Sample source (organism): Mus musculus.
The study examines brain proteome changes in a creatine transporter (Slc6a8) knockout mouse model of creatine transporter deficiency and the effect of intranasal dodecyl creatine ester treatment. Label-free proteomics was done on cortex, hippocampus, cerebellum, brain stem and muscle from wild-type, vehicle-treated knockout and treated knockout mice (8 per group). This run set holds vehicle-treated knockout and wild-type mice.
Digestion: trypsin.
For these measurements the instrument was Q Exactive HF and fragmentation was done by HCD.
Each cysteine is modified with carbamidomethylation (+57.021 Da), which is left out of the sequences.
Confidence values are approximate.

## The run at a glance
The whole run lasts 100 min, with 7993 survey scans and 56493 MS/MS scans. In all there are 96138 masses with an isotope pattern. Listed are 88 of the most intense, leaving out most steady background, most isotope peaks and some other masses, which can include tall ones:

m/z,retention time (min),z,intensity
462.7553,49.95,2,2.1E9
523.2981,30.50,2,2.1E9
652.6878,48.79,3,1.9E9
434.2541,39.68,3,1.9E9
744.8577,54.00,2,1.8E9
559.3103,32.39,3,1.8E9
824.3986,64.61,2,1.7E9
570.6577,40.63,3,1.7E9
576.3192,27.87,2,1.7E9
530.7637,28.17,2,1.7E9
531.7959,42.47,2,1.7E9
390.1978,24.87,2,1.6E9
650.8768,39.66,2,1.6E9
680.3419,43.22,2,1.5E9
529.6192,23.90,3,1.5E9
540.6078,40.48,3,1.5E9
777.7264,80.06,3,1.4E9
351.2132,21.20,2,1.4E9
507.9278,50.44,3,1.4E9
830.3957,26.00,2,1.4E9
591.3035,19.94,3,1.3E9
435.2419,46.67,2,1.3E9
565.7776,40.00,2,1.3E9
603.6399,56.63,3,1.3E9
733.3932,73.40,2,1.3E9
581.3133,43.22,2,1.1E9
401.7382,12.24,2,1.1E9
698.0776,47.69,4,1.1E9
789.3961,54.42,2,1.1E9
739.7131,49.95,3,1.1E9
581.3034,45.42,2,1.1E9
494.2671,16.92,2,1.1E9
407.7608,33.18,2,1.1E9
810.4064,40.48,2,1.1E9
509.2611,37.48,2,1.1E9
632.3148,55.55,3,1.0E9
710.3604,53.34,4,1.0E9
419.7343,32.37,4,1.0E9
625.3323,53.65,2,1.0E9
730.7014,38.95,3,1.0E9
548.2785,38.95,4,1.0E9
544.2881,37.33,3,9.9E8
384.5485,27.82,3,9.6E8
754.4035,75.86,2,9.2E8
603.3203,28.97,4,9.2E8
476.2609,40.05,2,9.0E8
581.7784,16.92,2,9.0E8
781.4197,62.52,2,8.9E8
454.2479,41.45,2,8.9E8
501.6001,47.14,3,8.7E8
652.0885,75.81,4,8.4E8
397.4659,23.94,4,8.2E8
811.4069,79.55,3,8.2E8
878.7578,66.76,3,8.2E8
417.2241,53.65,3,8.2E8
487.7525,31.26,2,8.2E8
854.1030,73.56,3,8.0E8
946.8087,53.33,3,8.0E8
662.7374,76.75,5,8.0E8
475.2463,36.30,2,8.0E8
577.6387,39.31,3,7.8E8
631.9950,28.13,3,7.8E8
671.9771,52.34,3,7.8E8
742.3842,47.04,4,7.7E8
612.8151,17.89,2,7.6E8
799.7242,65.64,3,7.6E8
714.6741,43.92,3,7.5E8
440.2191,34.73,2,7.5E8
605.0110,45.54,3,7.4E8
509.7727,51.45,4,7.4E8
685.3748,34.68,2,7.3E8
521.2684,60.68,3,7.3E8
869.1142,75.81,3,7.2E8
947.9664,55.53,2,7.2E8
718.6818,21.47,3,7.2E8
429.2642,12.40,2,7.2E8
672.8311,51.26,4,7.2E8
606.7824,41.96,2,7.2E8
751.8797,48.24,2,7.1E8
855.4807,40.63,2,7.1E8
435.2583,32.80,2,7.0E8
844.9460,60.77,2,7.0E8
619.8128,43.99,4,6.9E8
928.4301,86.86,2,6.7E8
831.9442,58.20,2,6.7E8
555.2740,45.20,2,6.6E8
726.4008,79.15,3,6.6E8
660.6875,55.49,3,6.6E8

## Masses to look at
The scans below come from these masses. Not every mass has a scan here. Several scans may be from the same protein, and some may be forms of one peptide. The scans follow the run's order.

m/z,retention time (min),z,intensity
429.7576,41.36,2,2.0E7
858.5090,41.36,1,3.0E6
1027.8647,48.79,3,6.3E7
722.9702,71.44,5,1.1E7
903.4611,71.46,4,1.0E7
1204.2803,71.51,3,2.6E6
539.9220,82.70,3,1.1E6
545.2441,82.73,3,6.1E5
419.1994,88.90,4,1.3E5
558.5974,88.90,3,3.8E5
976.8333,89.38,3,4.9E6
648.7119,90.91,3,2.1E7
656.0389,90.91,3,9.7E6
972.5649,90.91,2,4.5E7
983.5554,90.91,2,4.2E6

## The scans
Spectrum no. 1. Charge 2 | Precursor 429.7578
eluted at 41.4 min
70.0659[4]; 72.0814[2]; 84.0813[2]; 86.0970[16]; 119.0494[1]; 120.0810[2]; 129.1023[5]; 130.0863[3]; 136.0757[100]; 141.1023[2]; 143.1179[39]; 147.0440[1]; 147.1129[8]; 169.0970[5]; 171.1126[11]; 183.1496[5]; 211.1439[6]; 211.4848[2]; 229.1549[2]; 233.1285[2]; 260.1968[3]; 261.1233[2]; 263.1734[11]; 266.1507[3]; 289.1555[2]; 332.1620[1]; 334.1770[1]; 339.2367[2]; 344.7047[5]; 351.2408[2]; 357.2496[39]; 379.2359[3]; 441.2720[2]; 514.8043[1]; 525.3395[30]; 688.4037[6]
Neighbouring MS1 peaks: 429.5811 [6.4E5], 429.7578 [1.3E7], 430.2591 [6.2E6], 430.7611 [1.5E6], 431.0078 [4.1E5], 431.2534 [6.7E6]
Annotation: y1 = 147.1129, y2 = 260.1968, y3 = 357.2496, y5 = 525.3395, y5^2+ = 263.1734, y6 = 688.4037, y6^2+ = 344.7047, b2 = 171.1126, b3 = 334.1770, y1-H2O = 129.1023, y1-NH3 = 130.0863, y3-H2O = 339.2367, a2 = 143.1179, int PA-CO = 141.1023, int PA = 169.0970, int PL-CO = 183.1496, int PL = 211.1439, int YP-CO = 233.1285, int YP = 261.1233, int PAP = 266.1507, int YPA = 332.1620, int PAPL = 379.2359, P immonium = 70.0659, K-NH3 immonium = 84.0813, L/I immonium = 86.0970, Y immonium = 136.0757
What it could be: {"GLYPAPLK": 0.99}

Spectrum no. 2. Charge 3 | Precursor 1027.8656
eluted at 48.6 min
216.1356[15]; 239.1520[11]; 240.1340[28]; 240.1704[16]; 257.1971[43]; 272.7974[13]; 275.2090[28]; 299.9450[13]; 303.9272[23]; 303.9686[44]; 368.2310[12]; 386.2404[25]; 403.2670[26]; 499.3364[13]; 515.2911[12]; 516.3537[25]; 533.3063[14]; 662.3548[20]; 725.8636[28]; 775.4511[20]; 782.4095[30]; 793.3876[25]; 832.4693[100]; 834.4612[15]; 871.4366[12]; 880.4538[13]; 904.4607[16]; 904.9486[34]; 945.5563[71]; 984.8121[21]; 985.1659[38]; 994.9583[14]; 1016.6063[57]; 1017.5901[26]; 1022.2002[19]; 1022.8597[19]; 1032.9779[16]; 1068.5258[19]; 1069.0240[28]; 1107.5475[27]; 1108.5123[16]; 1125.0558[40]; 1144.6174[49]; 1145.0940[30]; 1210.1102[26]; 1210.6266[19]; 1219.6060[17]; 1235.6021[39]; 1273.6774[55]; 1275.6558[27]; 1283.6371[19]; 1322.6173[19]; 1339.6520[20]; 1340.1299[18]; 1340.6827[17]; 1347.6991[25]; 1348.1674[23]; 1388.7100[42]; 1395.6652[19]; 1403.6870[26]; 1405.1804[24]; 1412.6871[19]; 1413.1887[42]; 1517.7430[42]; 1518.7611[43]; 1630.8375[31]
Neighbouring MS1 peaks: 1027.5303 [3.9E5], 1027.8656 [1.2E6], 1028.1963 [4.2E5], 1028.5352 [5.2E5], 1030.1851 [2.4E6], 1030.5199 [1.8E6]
Annotation: none made
What it could be: none found

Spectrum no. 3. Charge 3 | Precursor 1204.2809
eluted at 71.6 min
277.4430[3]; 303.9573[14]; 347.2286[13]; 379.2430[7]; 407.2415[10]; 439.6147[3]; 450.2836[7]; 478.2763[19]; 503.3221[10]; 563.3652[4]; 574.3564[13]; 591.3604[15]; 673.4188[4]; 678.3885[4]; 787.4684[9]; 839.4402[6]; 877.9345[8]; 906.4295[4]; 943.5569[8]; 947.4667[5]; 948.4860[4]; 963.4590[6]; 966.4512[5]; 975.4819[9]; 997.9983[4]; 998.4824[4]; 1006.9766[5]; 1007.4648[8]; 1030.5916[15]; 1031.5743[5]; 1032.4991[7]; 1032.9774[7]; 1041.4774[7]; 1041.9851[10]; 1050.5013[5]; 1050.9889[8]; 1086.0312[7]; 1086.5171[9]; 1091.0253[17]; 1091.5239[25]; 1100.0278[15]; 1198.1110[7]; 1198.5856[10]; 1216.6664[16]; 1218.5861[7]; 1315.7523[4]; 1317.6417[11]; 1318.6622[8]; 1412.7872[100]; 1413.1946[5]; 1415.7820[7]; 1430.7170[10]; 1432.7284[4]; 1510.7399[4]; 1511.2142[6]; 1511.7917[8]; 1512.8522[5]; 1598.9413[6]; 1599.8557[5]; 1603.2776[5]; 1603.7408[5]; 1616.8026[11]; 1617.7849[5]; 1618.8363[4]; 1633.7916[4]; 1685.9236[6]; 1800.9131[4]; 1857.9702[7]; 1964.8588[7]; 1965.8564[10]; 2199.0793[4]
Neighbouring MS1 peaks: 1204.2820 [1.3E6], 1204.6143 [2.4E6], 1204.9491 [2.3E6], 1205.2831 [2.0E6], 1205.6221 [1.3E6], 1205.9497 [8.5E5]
Annotation: y3 = 347.2286, y5 = 503.3221, y6 = 574.3564, y7 = 673.4188, y8 = 787.4684, y10 = 943.5569, y11 = 1030.5916, y12 = 1216.6664, y13 = 1315.7523, y14 = 1412.7872, y17 = 1685.9236, y19 = 1857.9702, y26^2+ = 1318.6622, y29^2+ = 1510.7399, b4 = 407.2415, b5 = 478.2763, b6 = 591.3604, b7 = 678.3885, b9 = 975.4819, b10 = 1032.4991, b11 = 1218.5861, b12 = 1317.6417, b13 = 1430.7170, b15 = 1616.8026, b18^2+ = 963.4590, b19^2+ = 1006.9766, b20^2+ = 1050.5013, b21^2+ = 1100.0278, b20-H2O^2+ = 1041.4774, b21-H2O^2+ = 1091.0253, a4 = 379.2430, a5 = 450.2836, a6 = 563.3652, b20-H2O^2+ M+1 = 1041.9851, b21-H2O^2+ M+1 = 1091.5239
What it could be: {"LGVHALSCHGWVLGEHGDSSVPVWSGVNVAGVSLK": 0.99}

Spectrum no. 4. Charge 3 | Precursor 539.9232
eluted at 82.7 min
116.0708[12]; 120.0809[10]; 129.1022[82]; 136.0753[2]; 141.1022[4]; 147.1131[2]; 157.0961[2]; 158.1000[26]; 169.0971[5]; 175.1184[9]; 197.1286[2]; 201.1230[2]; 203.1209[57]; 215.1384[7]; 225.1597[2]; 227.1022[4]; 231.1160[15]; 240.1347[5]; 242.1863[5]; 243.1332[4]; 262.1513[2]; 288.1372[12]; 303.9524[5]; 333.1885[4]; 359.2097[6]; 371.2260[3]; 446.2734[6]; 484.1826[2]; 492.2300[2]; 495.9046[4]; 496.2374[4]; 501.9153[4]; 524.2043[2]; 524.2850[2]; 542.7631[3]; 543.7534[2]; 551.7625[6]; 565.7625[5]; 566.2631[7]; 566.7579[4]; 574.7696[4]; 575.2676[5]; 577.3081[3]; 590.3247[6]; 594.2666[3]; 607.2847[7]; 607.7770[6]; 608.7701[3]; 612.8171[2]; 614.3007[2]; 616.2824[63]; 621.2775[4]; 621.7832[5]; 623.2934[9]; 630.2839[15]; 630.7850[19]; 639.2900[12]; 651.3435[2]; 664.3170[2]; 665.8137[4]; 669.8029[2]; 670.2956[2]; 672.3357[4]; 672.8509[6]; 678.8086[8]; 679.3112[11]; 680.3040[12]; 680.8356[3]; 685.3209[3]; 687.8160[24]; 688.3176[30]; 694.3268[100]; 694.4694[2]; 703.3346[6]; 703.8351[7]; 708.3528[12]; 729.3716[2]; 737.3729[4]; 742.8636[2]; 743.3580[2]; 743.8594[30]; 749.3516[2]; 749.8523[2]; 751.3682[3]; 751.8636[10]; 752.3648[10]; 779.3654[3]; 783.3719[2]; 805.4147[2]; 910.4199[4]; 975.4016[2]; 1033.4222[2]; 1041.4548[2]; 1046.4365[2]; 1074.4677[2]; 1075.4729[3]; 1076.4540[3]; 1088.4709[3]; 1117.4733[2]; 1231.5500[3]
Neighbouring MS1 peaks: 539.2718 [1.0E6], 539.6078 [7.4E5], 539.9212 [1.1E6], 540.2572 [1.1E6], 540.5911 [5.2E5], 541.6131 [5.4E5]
Annotation: y1 = 175.1184, y3 = 333.1885, y4 = 446.2734, y5 = 577.3081, y6 = 708.3528, y11 = 1231.5500, y11^2+ = 616.2824, y12^2+ = 665.8137, y13^2+ = 694.3268, y14^2+ = 743.8594, b2 = 231.1160, b3 = 288.1372, b9 = 910.4199, b10 = 1041.4548, y8-NH3 = 975.4016, y9-NH3 = 1046.4365, y10-NH3 = 1117.4733, y11-H2O^2+ = 607.2847, y11-NH3^2+ = 607.7770, y13-H2O^2+ = 685.3209, a2 = 203.1209, int VG-CO = 129.1022, int PA-CO = 141.1022, int VG = 157.0961, int PA = 169.0971, int VP = 197.1286, int LT = 215.1384, int PAA = 240.1347, F immonium = 120.0809
What it could be: {"MVGVPAAFDMMLTGR and a sodium ion in place of a proton (+21.982 Da), position not fixed by the fragments": 0.90}

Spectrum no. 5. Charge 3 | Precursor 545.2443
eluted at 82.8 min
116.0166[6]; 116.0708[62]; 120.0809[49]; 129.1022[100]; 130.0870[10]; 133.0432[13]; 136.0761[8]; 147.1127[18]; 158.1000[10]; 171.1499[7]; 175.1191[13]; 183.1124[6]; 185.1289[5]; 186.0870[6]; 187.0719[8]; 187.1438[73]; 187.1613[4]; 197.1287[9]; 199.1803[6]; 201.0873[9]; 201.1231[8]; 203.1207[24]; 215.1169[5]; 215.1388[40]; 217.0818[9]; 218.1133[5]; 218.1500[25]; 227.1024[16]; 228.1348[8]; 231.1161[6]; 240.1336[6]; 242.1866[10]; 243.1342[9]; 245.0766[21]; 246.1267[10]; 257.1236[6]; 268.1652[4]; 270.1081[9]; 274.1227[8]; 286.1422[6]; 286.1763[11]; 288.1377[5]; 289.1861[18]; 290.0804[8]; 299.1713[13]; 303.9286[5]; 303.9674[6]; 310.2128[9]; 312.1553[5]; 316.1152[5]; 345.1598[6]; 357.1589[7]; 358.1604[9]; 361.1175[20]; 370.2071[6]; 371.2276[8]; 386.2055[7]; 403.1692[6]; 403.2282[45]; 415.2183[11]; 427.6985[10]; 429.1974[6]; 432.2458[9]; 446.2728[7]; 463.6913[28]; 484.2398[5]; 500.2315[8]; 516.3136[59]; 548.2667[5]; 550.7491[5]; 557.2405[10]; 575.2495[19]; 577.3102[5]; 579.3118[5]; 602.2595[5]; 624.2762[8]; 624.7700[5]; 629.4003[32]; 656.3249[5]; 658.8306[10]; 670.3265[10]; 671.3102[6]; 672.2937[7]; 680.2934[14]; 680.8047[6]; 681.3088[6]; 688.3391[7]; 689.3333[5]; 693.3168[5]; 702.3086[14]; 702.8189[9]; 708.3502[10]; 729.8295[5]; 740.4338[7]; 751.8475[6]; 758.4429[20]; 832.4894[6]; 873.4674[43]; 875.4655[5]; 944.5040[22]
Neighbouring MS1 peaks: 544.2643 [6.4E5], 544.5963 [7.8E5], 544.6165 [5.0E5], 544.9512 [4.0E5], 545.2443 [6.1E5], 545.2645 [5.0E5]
Annotation: y1 = 175.1191, y4 = 446.2728, y5 = 577.3102, y6 = 708.3502, y13^2+ = 702.3086, y14^2+ = 751.8475, b2 = 231.1161, b3 = 288.1377, y2-NH3 = 215.1169, a2 = 203.1207, F immonium = 120.0809
What it could be: {"MVGVPAAFDMMLTGR with a calcium ion in place of two protons (+37.947 Da) (unlocalised)": 0.40}

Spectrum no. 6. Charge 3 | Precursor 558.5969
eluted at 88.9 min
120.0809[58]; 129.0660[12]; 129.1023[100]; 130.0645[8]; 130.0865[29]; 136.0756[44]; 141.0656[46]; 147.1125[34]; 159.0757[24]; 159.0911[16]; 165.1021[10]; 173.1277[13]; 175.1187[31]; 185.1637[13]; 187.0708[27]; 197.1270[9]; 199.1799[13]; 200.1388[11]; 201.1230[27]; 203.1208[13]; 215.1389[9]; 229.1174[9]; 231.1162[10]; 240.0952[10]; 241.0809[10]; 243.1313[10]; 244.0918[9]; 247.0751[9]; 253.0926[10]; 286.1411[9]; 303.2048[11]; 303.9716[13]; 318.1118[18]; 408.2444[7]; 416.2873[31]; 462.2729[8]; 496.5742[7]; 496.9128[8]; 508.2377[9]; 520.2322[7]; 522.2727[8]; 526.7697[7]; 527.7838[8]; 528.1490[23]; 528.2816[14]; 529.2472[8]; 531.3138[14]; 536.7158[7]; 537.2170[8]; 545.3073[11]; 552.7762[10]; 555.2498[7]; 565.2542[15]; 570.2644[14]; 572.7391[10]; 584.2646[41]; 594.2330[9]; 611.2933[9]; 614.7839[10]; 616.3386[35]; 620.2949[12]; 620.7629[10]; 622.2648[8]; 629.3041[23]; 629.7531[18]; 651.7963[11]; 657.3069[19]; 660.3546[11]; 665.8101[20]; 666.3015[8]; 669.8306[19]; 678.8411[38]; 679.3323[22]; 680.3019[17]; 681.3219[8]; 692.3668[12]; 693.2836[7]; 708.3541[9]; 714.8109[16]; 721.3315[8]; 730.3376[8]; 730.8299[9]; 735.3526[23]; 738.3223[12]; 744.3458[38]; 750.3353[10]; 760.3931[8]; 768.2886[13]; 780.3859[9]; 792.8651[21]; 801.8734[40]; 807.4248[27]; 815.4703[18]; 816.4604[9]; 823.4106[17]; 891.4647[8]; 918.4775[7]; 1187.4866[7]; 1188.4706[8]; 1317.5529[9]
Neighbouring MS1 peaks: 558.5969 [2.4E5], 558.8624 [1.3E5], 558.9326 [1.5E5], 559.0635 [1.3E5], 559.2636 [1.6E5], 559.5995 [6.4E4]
Annotation: y1 = 147.1125, y3 = 303.2048, y4 = 416.2873, y5 = 531.3138, y6 = 660.3546, y7 = 807.4248, y11^2+ = 629.3041, y12^2+ = 678.8411, y13^3+ = 496.5742, y14^2+ = 801.8734, b2 = 187.0708, b3 = 318.1118, b7 = 768.2886, y1-H2O = 129.1023, y1-NH3 = 130.0865, y11-H2O^2+ = 620.2949, y12-H2O^2+ = 669.8306, y13-H2O^2+ = 735.3526, y14-H2O^2+ = 792.8651, a2 = 159.0757, int DLG = 286.1411, F immonium = 120.0809, y13^3+ M+1 = 496.9128
What it could be: {"ADMVIEAVFEDLGVK and a calcium ion in place of two protons (+37.947 Da), position not fixed by the fragments": 0.90}

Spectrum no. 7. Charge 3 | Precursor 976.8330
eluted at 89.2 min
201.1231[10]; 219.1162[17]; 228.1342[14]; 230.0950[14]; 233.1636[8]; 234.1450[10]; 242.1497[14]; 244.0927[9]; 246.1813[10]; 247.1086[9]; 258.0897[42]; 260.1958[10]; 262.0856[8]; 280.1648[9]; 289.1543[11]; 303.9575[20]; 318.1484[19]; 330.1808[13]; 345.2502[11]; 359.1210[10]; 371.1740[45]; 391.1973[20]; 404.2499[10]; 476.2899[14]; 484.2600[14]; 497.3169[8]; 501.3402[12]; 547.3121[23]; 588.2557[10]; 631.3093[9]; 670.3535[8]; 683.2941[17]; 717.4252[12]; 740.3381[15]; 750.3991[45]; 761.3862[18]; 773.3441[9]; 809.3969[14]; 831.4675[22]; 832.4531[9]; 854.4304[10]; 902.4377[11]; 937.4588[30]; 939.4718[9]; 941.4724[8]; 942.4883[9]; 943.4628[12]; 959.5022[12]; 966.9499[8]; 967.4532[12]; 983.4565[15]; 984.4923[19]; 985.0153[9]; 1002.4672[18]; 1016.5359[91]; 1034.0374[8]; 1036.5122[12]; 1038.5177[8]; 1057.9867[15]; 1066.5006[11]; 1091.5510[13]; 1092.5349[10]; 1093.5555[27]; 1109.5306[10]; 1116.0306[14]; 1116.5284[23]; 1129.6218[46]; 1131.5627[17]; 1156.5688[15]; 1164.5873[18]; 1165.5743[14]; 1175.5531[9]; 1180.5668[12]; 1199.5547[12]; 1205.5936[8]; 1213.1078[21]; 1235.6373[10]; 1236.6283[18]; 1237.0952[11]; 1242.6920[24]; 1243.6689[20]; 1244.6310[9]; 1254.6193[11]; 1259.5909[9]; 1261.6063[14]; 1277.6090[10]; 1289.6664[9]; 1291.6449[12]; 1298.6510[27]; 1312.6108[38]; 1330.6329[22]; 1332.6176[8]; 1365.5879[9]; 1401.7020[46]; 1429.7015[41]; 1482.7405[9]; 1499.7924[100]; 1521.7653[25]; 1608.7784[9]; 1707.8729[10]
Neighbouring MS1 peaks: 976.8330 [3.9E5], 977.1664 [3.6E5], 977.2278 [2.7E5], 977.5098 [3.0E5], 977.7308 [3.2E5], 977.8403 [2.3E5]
Annotation: none made
What it could be: no peptide assigned

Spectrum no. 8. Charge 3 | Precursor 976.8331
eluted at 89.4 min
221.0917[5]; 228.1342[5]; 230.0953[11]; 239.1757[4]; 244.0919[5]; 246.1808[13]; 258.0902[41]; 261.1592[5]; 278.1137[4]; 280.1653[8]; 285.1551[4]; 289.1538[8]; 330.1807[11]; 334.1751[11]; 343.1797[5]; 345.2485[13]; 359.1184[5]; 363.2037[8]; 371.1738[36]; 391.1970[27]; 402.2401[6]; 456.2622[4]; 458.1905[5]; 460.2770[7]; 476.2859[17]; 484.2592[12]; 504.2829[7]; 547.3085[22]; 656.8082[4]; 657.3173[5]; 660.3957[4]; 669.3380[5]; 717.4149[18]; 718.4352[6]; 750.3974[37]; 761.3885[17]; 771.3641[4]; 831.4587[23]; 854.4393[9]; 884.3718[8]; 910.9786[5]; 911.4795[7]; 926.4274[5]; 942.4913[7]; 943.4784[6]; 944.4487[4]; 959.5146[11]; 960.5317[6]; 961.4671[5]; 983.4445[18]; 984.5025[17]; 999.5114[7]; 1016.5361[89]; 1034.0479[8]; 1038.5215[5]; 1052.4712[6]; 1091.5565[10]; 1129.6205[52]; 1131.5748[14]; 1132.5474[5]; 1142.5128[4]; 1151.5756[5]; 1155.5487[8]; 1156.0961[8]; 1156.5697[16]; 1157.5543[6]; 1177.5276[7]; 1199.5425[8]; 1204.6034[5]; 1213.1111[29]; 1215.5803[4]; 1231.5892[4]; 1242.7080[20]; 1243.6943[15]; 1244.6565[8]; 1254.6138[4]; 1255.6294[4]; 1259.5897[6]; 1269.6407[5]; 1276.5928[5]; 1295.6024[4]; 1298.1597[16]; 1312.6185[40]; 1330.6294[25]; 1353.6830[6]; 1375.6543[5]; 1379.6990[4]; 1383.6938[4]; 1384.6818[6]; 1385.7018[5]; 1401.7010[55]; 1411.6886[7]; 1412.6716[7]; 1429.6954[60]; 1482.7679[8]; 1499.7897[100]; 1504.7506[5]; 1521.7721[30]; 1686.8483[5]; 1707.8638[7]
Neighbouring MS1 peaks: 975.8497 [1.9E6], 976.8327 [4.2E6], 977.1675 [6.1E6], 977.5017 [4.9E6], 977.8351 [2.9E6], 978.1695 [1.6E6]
Annotation: none made
What it could be: no confident match

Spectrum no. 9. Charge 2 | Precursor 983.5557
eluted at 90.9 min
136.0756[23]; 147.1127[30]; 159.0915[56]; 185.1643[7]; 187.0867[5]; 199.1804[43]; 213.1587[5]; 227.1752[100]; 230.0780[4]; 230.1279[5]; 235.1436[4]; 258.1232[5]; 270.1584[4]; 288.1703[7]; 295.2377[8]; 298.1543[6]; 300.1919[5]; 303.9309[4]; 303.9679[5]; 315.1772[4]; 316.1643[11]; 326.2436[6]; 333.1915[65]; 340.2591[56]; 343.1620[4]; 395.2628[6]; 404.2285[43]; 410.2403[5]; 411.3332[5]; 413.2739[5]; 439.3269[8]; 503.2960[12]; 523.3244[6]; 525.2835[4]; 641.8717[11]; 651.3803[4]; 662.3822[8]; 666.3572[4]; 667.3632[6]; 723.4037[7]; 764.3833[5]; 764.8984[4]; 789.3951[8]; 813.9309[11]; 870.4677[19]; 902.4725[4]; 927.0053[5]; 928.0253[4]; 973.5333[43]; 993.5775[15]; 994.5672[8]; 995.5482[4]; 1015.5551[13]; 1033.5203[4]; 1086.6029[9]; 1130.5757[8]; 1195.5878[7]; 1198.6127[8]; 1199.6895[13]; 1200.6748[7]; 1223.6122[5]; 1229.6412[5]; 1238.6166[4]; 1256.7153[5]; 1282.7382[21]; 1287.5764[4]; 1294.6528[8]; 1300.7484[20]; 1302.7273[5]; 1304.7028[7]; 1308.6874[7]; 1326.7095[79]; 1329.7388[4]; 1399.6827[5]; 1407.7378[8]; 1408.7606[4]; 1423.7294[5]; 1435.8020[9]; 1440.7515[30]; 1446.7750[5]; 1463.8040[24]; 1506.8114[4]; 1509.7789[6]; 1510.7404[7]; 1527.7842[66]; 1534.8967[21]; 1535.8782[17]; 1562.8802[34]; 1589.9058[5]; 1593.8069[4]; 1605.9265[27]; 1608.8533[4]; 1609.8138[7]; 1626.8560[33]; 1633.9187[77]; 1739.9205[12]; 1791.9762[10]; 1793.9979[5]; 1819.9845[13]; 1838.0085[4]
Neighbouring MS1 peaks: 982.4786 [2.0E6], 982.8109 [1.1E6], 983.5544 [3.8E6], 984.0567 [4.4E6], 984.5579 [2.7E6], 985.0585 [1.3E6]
Annotation: y1 = 147.1127, y2 = 333.1915, y3 = 404.2285, y4 = 503.2960, y5 = 666.3572, y8 = 993.5775, y9 = 1130.5757, y10 = 1229.6412, y11 = 1326.7095, y12 = 1440.7515, y13 = 1527.7842, y13^2+ = 764.3833, y14 = 1626.8560, y14^2+ = 813.9309, y15 = 1739.9205, y15^2+ = 870.4677, y16^2+ = 927.0053, b2 = 227.1752, b3 = 340.2591, b4 = 439.3269, b9 = 973.5333, b10 = 1086.6029, b11 = 1199.6895, b12 = 1300.7484, b13 = 1463.8040, b14 = 1562.8802, b15 = 1633.9187, b16 = 1819.9845, y2-NH3 = 316.1643, y11-H2O = 1308.6874, y12-NH3 = 1423.7294, y13-H2O = 1509.7789, y13-NH3 = 1510.7404, y14-H2O = 1608.8533, y14-NH3 = 1609.8138, b12-H2O = 1282.7382, b13-NH3 = 1446.7750, a2 = 199.1804, a4 = 411.3332, a15 = 1605.9265, int IV-CO = 185.1643, int IV = 213.1587, int AW-CO = 230.1279, int AW = 258.1232, int IVS = 300.1919, int LIV = 326.2436, int LIVS = 413.2739, Y immonium = 136.0756, W immonium = 159.0915
What it could be: {"LLIVSNPVDILTYVAWK with a sodium ion in place of a proton (+21.982 Da); the site is not settled": 0.90}

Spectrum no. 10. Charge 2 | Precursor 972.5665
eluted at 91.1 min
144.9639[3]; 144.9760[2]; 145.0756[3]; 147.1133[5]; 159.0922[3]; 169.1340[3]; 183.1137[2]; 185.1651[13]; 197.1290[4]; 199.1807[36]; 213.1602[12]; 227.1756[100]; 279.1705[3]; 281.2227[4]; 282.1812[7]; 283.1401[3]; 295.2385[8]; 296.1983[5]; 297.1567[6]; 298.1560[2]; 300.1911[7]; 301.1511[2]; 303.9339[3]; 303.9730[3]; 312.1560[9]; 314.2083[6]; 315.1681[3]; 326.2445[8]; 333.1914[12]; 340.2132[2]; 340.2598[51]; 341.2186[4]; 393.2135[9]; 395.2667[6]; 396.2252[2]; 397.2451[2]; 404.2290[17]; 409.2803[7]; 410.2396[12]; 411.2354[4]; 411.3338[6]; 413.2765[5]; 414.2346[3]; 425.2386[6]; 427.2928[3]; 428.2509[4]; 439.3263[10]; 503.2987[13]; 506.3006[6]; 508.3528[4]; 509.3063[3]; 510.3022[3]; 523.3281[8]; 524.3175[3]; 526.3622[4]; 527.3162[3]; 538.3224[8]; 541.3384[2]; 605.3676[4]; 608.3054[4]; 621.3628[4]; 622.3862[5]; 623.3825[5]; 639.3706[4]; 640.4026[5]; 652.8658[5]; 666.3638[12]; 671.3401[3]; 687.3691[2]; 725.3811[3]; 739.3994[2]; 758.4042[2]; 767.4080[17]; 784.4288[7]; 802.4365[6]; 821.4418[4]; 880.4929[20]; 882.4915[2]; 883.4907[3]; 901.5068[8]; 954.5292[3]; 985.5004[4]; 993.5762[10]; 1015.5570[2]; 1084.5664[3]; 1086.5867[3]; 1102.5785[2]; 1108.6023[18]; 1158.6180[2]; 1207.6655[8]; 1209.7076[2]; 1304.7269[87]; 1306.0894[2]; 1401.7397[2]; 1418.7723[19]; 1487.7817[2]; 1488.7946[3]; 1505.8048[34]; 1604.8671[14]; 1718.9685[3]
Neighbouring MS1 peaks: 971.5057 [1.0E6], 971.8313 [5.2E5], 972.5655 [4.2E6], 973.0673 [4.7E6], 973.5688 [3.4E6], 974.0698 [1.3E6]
Relative to scan 9, the neutral mass is about 21.98 Da lighter. The peaks in common include scan 9's b3, b4, y1, y2, y3, y4, y5 and y8. Moved by the same mass: that scan's y9 to 1108.6023, y10 to 1207.6655, y11 to 1304.7269, y12 to 1418.7723, y13 to 1505.8048.
Annotation: y1 = 147.1133, y2 = 333.1914, y3 = 404.2290, y4 = 503.2987, y5 = 666.3638, y6 = 767.4080, y7 = 880.4929, y8 = 993.5762, y9 = 1108.6023, y10 = 1207.6655, y11 = 1304.7269, y11^2+ = 652.8658, y12 = 1418.7723, y13 = 1505.8048, y14 = 1604.8671, b2 = 227.1756, b3 = 340.2598, b4 = 439.3263, b5 = 526.3622, b6 = 640.4026, y12-NH3 = 1401.7397, y13-H2O = 1487.7817, b5-H2O = 508.3528, b6-H2O = 622.3862, b6-NH3 = 623.3825, a2 = 199.1807, a4 = 411.3338, int PV-CO = 169.1340, int IV-CO = 185.1651, int PV = 197.1290, int IV = 213.1602, int IVS-H2O = 282.1812, int VSN-H2O = 283.1401, int IVS = 300.1911, int VSN = 301.1511, int PVD = 312.1560, int LIV = 326.2445, int LIVS = 413.2765, int IVSN = 414.2346, int PVDI = 425.2386, int PVDIL = 538.3224, int PVDILT = 639.3706, W immonium = 159.0922, y13-H2O M+1 = 1488.7946
What it could be: {"LLIVSNPVDILTYVAWK": 0.99}

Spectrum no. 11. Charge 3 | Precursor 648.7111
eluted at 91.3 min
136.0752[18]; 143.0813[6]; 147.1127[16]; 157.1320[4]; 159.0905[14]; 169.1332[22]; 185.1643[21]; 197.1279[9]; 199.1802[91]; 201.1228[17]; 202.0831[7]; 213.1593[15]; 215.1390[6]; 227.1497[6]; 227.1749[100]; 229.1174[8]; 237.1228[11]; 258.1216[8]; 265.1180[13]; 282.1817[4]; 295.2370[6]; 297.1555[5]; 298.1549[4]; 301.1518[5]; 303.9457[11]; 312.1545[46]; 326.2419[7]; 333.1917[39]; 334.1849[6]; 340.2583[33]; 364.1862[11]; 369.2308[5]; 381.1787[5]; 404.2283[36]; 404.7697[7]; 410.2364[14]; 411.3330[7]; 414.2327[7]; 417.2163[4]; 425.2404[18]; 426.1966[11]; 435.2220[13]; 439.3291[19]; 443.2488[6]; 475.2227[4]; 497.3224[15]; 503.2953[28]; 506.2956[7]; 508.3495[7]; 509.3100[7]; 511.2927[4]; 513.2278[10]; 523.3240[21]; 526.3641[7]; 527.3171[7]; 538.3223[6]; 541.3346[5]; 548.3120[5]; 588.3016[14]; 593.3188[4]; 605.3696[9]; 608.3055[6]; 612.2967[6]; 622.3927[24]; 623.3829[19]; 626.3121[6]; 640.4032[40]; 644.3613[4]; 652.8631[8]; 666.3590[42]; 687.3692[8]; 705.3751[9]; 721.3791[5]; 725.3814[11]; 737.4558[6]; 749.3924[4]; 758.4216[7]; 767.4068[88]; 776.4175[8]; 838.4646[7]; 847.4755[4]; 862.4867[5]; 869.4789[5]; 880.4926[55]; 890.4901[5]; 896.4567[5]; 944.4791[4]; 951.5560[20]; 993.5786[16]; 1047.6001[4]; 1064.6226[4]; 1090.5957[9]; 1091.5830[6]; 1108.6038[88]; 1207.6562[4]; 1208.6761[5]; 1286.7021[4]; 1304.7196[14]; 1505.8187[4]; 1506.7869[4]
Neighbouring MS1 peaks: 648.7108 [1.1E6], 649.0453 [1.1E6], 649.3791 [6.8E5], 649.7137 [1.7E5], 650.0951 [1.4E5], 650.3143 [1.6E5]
Same neutral mass as scan 10, at another charge and at about the same time. Recurring here: scan 10's y5, y6, y7, y8, y9, y10, y11 and y11^2+.
Annotation: y1 = 147.1127, y2 = 333.1917, y3 = 404.2283, y4 = 503.2953, y5 = 666.3590, y6 = 767.4068, y7 = 880.4926, y8 = 993.5786, y9 = 1108.6038, y10 = 1207.6562, y11 = 1304.7196, y11^2+ = 652.8631, b2 = 227.1749, b3 = 340.2583, b4 = 439.3291, b5 = 526.3641, b6 = 640.4032, b7 = 737.4558, b9 = 951.5560, b10 = 1064.6226, y6-H2O = 749.3924, y7-H2O = 862.4867, y9-H2O = 1090.5957, y9-NH3 = 1091.5830, y11-H2O = 1286.7021, y11-NH3^2+ = 644.3613, b5-H2O = 508.3495, b6-H2O = 622.3927, b6-NH3 = 623.3829, b10-NH3 = 1047.6001, a2 = 199.1802, a4 = 411.3330, int PV-CO = 169.1332, int IV-CO = 185.1643, int PV = 197.1279, int DI-CO = 201.1228, int SN = 202.0831, int IV = 213.1593, int LT = 215.1390, int DI = 229.1174, int TY-CO = 237.1228, int AW = 258.1216, int TY = 265.1180, int VSN = 301.1518, int PVD = 312.1545, int LIV = 326.2419, int TYV = 364.1862, int IVSN = 414.2327, int PVDI = 425.2404, int NPVD = 426.1966, int TYVA = 435.2220, int DILT = 443.2488, int PVDIL = 538.3223, Y immonium = 136.0752, W immonium = 159.0905
What it could be: {"LLIVSNPVDILTYVAWK": 0.99}

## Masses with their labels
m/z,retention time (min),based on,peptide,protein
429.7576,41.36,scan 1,GLYPAPLK,Hadha
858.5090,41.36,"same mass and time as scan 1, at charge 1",GLYPAPLK,Hadha
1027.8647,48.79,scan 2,unknown,-
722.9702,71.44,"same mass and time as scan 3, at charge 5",LGVHALSCHGWVLGEHGDSSVPVWSGVNVAGVSLK,Ldha
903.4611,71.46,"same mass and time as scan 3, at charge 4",LGVHALSCHGWVLGEHGDSSVPVWSGVNVAGVSLK,Ldha
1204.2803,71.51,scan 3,LGVHALSCHGWVLGEHGDSSVPVWSGVNVAGVSLK,Ldha
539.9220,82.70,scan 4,MVGVPAAFDMMLTGR with a sodium ion in place of a proton (+21.982 Da) (unlocalised),Hadha
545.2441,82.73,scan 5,MVGVPAAFDMMLTGR with a calcium ion in place of two protons (+37.947 Da); the site is not settled (only a guess),"Hadha, if the peptide is right"
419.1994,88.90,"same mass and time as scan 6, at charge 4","ADMVIEAVFEDLGVK, carrying a calcium ion in place of two protons (+37.947 Da) at an undetermined site",Hadha
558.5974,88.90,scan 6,ADMVIEAVFEDLGVK with a calcium ion in place of two protons (+37.947 Da) (unlocalised),Hadha
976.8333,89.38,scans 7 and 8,unknown,-
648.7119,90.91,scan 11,LLIVSNPVDILTYVAWK,Ldha
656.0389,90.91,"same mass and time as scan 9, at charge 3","LLIVSNPVDILTYVAWK plus a sodium ion in place of a proton (+21.982 Da), site not determined",Ldha
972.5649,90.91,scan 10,LLIVSNPVDILTYVAWK,Ldha
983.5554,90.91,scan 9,"LLIVSNPVDILTYVAWK, carrying a sodium ion in place of a proton (+21.982 Da) at an undetermined site",Ldha

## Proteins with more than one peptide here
- Scans 1, 4 and 6: 3 peptides of Trifunctional enzyme subunit alpha, mitochondrial (Hadha, Q8BMS1). These scans cover residues 191-205, 296-303 and 441-455 of its 763 residues. Scan 5 may belong here too.
- Scans 3, 9, 10 and 11: 2 peptides of L-lactate dehydrogenase A chain (Ldha, P06151). These scans cover residues 133-149 and 178-212 of its 332 residues.